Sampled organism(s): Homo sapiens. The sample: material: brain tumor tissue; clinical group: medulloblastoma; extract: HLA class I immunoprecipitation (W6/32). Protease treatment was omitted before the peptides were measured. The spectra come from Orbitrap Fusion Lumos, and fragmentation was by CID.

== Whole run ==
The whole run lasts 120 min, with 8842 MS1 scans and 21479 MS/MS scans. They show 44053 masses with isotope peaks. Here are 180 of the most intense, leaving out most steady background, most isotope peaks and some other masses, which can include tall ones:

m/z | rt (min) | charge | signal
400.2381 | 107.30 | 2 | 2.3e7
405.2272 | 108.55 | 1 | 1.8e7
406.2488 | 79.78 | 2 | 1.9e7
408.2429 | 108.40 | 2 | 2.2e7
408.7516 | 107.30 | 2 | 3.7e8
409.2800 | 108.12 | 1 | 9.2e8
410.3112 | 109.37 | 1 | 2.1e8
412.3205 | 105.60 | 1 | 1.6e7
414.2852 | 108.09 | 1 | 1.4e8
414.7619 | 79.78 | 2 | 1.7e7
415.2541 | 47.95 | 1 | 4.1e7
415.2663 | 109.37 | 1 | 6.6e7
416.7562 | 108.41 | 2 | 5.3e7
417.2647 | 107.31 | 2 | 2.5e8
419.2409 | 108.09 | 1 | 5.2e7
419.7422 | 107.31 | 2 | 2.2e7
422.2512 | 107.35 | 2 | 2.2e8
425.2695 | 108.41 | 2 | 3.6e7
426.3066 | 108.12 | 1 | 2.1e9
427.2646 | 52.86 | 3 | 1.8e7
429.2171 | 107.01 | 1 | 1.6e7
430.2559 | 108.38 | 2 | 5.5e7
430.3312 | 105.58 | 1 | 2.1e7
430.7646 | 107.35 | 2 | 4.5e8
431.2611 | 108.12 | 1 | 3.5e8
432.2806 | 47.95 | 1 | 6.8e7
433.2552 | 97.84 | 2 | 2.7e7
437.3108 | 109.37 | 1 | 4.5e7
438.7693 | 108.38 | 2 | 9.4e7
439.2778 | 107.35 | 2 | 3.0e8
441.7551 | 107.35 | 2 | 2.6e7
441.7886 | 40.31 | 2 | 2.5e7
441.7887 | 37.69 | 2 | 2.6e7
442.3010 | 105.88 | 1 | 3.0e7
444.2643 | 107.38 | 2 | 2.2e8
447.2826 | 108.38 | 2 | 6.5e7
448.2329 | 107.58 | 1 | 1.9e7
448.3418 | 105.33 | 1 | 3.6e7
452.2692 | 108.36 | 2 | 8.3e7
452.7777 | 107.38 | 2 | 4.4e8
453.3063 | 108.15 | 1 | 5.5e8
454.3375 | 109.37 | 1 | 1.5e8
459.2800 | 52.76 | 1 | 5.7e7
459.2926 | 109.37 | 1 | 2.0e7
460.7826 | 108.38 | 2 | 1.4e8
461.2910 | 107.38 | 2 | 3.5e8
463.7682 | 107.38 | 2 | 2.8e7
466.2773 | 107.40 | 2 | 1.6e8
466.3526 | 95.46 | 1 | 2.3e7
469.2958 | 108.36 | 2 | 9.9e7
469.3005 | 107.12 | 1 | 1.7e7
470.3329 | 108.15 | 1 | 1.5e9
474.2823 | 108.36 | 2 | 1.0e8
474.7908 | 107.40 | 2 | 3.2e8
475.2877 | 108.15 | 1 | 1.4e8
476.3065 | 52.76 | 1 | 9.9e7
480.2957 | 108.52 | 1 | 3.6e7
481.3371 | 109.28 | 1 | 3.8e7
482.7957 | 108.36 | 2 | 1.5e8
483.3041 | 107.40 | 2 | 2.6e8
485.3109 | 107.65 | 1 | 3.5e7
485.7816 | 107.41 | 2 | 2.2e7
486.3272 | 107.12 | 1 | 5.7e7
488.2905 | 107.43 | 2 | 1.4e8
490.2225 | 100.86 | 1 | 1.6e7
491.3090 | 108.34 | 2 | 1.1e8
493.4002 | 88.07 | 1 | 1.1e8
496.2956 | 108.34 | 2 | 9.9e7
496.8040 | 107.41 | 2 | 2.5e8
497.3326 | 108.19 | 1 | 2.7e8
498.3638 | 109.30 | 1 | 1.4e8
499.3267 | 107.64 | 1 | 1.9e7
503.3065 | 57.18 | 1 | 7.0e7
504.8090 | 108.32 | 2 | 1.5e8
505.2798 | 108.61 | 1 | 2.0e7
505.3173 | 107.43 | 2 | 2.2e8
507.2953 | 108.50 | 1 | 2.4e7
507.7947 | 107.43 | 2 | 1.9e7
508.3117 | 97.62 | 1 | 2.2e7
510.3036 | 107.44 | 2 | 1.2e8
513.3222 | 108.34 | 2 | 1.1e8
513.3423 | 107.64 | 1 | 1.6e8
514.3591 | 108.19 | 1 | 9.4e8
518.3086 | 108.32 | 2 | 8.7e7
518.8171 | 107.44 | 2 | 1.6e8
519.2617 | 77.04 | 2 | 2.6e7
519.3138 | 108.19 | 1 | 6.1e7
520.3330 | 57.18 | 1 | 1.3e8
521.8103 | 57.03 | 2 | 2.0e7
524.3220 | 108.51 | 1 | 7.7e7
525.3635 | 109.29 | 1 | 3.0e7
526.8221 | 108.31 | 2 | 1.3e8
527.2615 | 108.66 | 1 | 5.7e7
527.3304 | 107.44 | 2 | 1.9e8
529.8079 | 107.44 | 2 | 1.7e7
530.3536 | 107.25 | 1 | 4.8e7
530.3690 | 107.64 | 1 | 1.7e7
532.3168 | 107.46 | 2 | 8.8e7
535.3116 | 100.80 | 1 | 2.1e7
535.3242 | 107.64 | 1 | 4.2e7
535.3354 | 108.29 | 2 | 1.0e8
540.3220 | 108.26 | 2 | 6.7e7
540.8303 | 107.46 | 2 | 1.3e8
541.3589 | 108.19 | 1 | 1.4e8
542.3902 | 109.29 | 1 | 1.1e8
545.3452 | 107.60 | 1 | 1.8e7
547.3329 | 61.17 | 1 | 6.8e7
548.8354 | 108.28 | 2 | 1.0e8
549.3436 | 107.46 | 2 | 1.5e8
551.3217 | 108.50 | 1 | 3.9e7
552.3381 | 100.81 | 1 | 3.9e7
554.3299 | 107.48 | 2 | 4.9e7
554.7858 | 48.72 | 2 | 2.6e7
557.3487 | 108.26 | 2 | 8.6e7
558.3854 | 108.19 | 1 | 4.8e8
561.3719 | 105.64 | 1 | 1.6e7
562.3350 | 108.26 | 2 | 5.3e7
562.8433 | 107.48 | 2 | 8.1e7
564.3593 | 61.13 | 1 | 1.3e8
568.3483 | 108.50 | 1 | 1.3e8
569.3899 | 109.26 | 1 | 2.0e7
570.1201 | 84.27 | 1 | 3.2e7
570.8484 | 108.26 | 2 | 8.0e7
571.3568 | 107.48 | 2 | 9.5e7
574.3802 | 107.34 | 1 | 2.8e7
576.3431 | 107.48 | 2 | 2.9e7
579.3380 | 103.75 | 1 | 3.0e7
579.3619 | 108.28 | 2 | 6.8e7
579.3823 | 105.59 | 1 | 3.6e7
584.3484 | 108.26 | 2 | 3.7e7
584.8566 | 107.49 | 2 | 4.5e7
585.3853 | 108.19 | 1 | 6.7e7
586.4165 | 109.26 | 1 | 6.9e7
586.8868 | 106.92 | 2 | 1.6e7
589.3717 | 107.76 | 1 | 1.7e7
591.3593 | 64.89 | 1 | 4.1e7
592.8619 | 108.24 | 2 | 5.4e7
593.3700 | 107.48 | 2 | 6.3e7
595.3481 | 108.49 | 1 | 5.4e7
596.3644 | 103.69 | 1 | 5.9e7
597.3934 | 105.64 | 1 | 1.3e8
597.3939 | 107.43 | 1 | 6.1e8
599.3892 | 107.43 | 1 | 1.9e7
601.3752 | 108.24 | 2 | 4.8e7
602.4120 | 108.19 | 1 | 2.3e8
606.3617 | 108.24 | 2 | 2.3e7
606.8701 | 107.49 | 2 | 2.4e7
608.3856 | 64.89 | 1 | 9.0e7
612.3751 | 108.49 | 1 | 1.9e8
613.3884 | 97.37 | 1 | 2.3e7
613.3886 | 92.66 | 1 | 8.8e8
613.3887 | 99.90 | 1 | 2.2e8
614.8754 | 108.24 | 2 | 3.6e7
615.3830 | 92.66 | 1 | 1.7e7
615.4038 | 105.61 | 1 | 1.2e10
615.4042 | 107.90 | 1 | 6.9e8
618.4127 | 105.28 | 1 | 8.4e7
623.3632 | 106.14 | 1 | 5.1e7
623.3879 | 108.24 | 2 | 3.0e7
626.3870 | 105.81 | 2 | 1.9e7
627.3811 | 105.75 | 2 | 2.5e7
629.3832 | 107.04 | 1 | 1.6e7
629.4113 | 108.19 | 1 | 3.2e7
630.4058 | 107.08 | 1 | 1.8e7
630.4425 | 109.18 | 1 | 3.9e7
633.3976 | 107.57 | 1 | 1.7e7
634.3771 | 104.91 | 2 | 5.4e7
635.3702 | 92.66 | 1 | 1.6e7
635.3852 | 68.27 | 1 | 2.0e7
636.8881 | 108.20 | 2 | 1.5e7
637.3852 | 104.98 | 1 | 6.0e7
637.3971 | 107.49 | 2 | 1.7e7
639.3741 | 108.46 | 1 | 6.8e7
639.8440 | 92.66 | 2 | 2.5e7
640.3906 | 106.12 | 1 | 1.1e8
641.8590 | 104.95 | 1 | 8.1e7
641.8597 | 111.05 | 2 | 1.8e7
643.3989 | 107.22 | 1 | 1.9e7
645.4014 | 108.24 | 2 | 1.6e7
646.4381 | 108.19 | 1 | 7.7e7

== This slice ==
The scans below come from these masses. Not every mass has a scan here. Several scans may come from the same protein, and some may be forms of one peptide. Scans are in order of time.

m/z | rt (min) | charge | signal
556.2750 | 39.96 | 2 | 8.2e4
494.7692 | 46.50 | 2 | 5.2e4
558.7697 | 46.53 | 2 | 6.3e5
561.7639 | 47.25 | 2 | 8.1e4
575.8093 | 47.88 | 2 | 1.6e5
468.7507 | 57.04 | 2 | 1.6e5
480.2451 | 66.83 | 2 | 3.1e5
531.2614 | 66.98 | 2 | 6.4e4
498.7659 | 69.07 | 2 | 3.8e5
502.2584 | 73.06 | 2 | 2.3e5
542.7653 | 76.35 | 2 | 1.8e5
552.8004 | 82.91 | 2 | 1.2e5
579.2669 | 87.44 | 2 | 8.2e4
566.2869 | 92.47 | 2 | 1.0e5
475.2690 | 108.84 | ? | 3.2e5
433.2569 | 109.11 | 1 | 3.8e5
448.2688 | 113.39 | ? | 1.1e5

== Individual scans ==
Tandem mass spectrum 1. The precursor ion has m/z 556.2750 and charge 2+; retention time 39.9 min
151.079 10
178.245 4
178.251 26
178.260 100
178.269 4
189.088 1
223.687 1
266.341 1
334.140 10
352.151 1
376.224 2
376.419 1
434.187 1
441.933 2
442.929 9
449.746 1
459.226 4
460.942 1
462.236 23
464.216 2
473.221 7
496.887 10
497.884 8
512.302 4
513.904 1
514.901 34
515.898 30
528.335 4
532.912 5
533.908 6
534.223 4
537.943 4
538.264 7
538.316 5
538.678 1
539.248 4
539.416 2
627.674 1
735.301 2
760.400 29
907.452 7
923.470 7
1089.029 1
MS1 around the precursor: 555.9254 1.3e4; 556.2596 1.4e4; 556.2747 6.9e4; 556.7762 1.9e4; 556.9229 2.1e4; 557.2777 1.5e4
What each peak is: 189.088: b2; 334.140: b3-H2O; 352.151: b3; 462.236: y8++; 464.216: y4; 760.400: y7; 907.452: b9; 923.470: y8
First choice: STYPKAGTTW (confidence 85%)
Source protein: Sulfotransferase 1C4 (SULT1C4, O75897)

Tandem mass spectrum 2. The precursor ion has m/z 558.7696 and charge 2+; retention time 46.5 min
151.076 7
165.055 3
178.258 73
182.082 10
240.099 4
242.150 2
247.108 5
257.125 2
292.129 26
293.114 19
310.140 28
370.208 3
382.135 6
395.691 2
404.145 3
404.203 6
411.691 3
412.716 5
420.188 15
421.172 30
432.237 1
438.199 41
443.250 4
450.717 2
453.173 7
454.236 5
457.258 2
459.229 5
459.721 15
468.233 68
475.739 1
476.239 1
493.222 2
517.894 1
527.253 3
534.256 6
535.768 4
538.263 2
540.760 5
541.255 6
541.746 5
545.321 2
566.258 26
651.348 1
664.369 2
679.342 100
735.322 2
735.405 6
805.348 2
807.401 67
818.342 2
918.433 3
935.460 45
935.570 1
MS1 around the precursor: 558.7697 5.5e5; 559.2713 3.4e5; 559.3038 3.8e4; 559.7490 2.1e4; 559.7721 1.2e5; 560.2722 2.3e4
What each peak is: 182.082: y1; 242.150: internal IQ; 257.125: internal QQ; 292.129: y2-H2O; 293.114: y2-NH3; 310.140: y2; 370.208: internal IQQ; 382.135: b3; 395.691: b7-NH3++; 404.203: b7++; 420.188: y3-H2O; 421.172: y3-NH3; 438.199: y3; 453.173: b4; 459.229: b8-H2O++; 459.721: b8-NH3++; 468.233: b8++; 534.256: y4-NH3; 538.263: a5; 566.258: b5; 651.348: a6; 664.369: y5; 679.342: b6; 735.405: y6; 807.401: b7; 918.433: b8-NH3; 935.460: b8
First choice: DEHALIQQY (confidence 99%)
Source protein: Utrophin (UTRN, P46939)

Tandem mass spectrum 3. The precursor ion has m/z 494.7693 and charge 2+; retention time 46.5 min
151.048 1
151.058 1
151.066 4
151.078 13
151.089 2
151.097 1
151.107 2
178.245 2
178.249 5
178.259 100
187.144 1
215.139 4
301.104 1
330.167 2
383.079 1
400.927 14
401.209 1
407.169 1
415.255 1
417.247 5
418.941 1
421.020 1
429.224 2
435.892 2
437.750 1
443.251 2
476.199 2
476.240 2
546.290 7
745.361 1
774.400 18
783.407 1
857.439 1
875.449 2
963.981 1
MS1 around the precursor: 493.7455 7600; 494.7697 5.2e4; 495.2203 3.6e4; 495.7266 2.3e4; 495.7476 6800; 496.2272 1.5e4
What each peak is: 187.144: a2; 215.139: b2; 330.167: b3; 415.255: a4; 417.247: y3; 429.224: b7++; 443.251: b4; 546.290: y4; 774.400: y6; 857.439: b7; 875.449: y7
First choice: ITDLEERL (confidence 98%)
Source protein: Myosin-9 (MYH9, P35579)

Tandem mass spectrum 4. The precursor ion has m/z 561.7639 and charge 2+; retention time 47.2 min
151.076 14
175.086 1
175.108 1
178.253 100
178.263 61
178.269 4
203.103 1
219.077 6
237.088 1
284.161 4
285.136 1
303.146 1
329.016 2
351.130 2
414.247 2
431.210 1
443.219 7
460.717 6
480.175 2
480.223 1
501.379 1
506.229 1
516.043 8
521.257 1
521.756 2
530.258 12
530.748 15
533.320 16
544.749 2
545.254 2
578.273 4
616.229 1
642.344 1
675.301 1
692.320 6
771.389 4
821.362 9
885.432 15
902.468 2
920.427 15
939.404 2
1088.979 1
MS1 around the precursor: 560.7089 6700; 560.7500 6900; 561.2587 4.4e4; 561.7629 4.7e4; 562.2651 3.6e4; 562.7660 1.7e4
What each peak is: 175.108: a2; 203.103: b2; 284.161: b3-H2O; 285.136: y2-H2O; 303.146: y2; 431.210: b4; 460.717: y7++; 545.254: b5; 578.273: y4; 675.301: b6-NH3; 692.320: b6; 821.362: y6; 920.427: y7
First choice: TTVENFQHF (confidence 99%)
Source protein: Ubiquitin-like modifier-activating enzyme 5 (UBA5, Q9GZZ9)

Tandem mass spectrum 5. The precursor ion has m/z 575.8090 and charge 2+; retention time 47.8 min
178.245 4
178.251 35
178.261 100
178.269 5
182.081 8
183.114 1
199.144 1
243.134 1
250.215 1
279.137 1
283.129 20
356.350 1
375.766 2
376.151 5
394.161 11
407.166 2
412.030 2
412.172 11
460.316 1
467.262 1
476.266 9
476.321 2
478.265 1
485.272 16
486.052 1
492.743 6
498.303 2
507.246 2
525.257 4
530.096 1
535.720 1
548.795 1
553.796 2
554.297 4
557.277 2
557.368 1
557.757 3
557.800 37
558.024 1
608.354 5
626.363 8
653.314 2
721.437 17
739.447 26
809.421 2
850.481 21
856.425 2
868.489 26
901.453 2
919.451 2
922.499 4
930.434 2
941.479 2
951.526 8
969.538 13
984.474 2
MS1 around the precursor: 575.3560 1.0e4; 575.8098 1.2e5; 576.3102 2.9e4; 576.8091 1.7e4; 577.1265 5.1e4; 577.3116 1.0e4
What each peak is: 182.081: y1; 243.134: internal IE; 283.129: y2; 394.161: y3-H2O; 412.172: y3; 476.266: b9-H2O++; 485.272: b9++; 498.303: b4; 507.246: y4-H2O; 525.257: y4; 608.354: b6-H2O; 626.363: b6; 653.314: y6; 721.437: b7-H2O; 739.447: b7; 809.421: y7; 850.481: b8-H2O; 868.489: b8; 922.499: y8; 951.526: b9-H2O; 969.538: b9
First choice: EVLRGAIETY (confidence 99%)
Source protein: Aspartyl/asparaginyl beta-hydroxylase (ASPH, Q12797)

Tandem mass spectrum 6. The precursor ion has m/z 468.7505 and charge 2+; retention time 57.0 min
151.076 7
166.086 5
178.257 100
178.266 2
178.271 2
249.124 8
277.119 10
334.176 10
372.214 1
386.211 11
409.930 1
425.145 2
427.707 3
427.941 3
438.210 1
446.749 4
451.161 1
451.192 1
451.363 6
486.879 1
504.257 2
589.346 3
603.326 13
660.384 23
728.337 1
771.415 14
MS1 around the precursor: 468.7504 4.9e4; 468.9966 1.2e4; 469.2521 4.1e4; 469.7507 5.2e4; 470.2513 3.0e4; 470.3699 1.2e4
What each peak is: 166.086: y1; 249.124: a2; 277.119: b2; 334.176: y3; 386.211: b7++; 504.257: b4; 589.346: y5; 603.326: b5; 660.384: y6; 771.415: b7
First choice: FEARVPAF (confidence 99%)
Source protein: Arf-GAP with dual PH domain-containing protein 2 (ADAP2, Q9NPF8)

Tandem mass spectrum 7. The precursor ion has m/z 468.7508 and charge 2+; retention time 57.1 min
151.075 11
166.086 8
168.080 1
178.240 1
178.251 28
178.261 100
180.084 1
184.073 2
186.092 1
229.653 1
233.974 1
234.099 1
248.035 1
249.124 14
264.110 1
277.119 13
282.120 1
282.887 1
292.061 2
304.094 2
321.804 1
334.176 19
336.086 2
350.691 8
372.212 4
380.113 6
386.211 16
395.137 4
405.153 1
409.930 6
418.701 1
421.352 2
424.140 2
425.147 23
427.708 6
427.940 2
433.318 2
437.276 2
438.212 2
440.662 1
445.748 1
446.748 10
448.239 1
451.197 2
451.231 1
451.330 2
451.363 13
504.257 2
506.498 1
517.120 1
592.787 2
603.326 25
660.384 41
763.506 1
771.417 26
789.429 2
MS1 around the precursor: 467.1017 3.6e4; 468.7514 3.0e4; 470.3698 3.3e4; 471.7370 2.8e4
The same precursor as scan 6 and at about the same time. Recurring here: that scan's b2, b4, b5, b7, b7++, y1, y3 and y6.
What each peak is: 166.086: y1; 249.124: a2; 277.119: b2; 334.176: y3; 350.691: b6++; 386.211: b7++; 504.257: b4; 603.326: b5; 660.384: y6; 771.417: b7; 789.429: y7
First choice: FEARVPAF (confidence 99%)
Source protein: Arf-GAP with dual PH domain-containing protein 2 (ADAP2, Q9NPF8)

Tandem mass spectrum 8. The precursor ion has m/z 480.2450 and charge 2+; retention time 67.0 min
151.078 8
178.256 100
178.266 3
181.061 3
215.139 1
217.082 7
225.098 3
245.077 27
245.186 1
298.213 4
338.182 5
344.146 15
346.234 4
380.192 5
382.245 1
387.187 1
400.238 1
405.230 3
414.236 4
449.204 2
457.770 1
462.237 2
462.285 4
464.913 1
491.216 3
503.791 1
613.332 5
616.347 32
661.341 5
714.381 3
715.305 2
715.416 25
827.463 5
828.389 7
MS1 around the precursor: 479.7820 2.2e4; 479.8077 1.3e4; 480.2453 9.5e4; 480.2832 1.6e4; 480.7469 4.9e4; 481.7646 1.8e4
What each peak is: 217.082: a2; 225.098: internal SH; 245.077: b2; 245.186: y2; 338.182: internal SHI; 344.146: b3; 382.245: y3; 491.216: b4; 616.347: y5; 715.305: b6; 715.416: y6; 828.389: b7
First choice: DEVFSHIL (confidence 99%)
Source protein: MHC class II transactivator (CIITA, P33076)

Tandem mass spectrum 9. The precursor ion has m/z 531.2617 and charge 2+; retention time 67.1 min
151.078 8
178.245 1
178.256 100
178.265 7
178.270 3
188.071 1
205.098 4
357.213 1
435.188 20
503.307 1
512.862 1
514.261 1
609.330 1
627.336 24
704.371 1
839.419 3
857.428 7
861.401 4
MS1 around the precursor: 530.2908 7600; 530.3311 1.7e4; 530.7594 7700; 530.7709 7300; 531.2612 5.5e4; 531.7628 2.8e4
What each peak is: 205.098: y1; 435.188: y3; 609.330: b6-H2O; 627.336: b6; 839.419: b8-H2O; 857.428: b8; 861.401: y7
First choice: TVPDTITEW (confidence 90%)
Source protein: Alpha-2-macroglobulin (A2M, P01023) (or a close relative)

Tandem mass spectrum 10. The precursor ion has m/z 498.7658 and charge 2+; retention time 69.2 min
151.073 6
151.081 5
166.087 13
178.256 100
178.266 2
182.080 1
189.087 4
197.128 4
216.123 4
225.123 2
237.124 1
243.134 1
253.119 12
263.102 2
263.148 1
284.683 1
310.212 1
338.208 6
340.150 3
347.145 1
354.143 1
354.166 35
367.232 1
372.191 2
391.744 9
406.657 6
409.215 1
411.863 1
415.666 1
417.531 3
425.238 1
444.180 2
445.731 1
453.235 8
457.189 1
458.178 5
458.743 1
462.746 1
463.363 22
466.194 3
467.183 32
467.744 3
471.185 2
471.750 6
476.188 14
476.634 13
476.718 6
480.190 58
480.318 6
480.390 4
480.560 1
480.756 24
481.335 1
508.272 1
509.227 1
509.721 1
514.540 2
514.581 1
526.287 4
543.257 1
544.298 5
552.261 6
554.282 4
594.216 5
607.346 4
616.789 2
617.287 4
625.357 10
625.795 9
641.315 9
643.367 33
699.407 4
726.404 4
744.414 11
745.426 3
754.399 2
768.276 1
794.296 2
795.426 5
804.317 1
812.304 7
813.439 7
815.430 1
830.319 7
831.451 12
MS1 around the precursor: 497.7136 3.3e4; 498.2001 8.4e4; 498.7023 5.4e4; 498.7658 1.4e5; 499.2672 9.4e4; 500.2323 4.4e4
What each peak is: 166.087: y1; 225.123: b2-H2O; 243.134: b2; 253.119: y2; 338.208: b3-H2O; 354.166: y3; 425.238: b4-H2O; 453.235: y4; 526.287: b5-H2O; 544.298: b5; 554.282: y5; 625.357: b6-H2O; 641.315: y6; 643.367: b6; 726.404: b7-H2O; 744.414: b7; 754.399: y7; 813.439: b8-H2O; 831.451: b8
First choice: EIISTVTSF (confidence 99%)
Source protein: Midasin (MDN1, Q9NU22)

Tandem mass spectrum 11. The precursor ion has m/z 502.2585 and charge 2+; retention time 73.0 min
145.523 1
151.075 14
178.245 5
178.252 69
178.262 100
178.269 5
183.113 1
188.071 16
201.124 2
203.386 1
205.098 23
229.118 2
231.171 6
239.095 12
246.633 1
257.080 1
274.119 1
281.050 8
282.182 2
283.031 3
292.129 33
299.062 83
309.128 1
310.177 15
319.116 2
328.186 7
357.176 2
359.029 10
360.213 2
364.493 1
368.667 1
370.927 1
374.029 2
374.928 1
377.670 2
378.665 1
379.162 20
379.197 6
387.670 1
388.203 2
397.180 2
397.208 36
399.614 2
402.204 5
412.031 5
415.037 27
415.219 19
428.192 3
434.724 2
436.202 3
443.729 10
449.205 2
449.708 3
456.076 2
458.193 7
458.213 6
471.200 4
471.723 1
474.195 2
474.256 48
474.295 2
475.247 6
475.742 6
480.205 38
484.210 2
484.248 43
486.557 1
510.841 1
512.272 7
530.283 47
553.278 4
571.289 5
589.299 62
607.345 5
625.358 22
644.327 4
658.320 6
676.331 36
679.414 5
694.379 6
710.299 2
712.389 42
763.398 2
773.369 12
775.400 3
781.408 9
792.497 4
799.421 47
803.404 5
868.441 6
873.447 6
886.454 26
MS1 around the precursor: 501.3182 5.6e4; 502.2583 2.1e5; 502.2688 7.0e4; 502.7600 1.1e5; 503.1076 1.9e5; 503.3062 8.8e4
What each peak is: 201.124: a2; 205.098: y1; 229.118: b2; 274.119: y2-H2O; 292.129: y2; 310.177: b3-H2O; 328.186: b3; 379.162: y3; 397.208: b4-H2O; 415.219: b4; 512.272: b5; 571.289: y5-H2O; 589.299: y5; 607.345: b6-H2O; 625.358: b6; 658.320: y6-H2O; 676.331: y6; 694.379: b7-H2O; 712.389: b7; 775.400: y7; 781.408: b8-H2O; 799.421: b8
First choice: EVVSPLSSW (confidence 99%)
Source protein: GPI-anchor transamidase component PIGU (PIGU, Q9H490)

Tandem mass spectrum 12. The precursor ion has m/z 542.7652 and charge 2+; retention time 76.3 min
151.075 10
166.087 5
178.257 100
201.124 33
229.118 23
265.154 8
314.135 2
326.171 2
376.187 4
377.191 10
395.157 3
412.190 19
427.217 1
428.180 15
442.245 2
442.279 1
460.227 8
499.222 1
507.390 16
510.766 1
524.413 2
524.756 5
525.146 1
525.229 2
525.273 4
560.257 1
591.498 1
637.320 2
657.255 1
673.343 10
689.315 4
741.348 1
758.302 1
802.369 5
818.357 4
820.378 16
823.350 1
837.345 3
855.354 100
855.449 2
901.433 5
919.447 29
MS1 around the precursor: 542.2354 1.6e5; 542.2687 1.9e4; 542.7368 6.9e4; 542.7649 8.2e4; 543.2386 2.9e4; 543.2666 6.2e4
What each peak is: 166.087: y1; 265.154: y2; 326.171: b3-H2O; 412.190: y3; 510.766: prec-CH4SO++; 525.273: y4; 560.257: b5; 673.343: b6; 741.348: y6; 802.369: b7-H2O; 820.378: b7; 855.449: b8-CH4SO; 901.433: b8-H2O; 919.447: b8
First choice: ELTDTIM(+15.99)VF (confidence 99%)
Source protein: FACT complex subunit SPT16 (SUPT16H, Q9Y5B9)

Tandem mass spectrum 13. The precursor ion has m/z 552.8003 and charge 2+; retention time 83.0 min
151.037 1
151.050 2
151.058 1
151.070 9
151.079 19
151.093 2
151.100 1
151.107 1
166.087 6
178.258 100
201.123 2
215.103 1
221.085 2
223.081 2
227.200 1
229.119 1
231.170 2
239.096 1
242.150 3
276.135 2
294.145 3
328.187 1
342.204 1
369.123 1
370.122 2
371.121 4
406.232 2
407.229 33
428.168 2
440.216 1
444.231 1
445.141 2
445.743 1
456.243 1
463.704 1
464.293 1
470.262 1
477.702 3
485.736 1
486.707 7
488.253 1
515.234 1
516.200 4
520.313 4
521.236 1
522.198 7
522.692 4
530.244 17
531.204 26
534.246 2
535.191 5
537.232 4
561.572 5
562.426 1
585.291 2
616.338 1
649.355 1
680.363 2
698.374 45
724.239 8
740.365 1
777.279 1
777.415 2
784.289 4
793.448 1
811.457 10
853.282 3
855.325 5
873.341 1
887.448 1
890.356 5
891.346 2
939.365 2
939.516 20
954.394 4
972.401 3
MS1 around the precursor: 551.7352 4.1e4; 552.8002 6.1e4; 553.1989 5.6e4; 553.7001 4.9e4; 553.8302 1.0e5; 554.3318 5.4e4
What each peak is: 166.087: y1; 201.123: a2; 229.119: b2; 276.135: y2-H2O; 294.145: y2; 328.187: b3; 407.229: y3; 456.243: b4; 470.262: internal VQEI; 520.313: y4; 585.291: b5; 649.355: y5; 680.363: b6-H2O; 698.374: b6; 777.415: y6; 793.448: b7-H2O; 811.457: b7; 939.516: b8
First choice: EVVQEILQF (confidence 99%)
Source protein: Periplakin (PPL, O60437)

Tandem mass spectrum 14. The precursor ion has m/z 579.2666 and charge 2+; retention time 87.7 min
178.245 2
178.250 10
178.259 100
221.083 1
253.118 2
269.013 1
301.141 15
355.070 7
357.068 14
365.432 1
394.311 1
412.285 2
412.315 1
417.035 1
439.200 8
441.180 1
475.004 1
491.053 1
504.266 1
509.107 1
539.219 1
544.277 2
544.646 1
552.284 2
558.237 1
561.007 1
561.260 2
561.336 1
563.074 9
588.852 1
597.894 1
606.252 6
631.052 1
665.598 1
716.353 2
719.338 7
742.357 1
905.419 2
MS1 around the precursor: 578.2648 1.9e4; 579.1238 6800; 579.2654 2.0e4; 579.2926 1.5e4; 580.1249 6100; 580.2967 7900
What each peak is: 253.118: y2; 439.200: y3; 552.284: y4; 606.252: b5; 719.338: b6; 905.419: b7
First choice: TENNFIWSF (confidence 90%)
Source protein: Adhesion G protein-coupled receptor L4 (ADGRL4, Q9HBW9)

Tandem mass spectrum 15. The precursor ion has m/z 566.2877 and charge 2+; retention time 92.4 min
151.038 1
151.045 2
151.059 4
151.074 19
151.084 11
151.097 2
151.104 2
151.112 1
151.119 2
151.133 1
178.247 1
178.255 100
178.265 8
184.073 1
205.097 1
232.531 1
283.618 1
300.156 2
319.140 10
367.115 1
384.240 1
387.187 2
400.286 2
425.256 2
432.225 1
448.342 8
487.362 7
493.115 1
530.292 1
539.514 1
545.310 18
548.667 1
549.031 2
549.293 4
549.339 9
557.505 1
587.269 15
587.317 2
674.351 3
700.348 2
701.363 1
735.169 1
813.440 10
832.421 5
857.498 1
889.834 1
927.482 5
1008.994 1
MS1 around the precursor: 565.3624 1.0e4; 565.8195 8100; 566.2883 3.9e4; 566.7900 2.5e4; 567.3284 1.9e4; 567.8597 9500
What each peak is: 205.097: y1; 300.156: b3; 319.140: y2; 387.187: b4; 432.225: y3; 545.310: y4; 587.269: b6; 674.351: y5; 700.348: b7; 813.440: b8; 832.421: y7; 927.482: b9
First choice: DAISAELLNW (confidence 99%)
Source protein: Utrophin (UTRN, P46939)

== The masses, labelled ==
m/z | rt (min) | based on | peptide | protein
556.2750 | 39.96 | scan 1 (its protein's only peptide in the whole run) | STYPKAGTTW | SULT1C4 (rests on one peptide)
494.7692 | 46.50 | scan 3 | ITDLEERL | MYH9
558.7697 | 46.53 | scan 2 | DEHALIQQY | UTRN
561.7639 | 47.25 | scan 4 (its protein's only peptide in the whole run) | TTVENFQHF | UBA5 (rests on one peptide)
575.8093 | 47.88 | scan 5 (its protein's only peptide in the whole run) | EVLRGAIETY | ASPH (rests on one peptide)
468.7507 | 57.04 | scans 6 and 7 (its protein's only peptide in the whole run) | FEARVPAF | ADAP2 (rests on one peptide)
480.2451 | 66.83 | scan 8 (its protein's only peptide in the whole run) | DEVFSHIL | CIITA (rests on one peptide)
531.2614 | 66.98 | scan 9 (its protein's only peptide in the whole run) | TVPDTITEW | A2M (or a close relative) (rests on one peptide)
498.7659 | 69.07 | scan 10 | EIISTVTSF | MDN1
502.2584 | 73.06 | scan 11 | EVVSPLSSW | PIGU
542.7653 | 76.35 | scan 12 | ELTDTIM(+15.99)VF | SUPT16H
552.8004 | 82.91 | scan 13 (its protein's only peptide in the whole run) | EVVQEILQF | PPL (rests on one peptide)
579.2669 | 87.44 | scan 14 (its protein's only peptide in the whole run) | TENNFIWSF | ADGRL4 (rests on one peptide)
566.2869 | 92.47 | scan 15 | DAISAELLNW | UTRN
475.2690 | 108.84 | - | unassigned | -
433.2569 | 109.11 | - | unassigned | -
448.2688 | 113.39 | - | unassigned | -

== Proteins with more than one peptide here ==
- Scans 2 and 15: 2 peptides of Utrophin (UTRN, P46939). These scans cover residues 693-702 and 3224-3232 of its 3433 residues.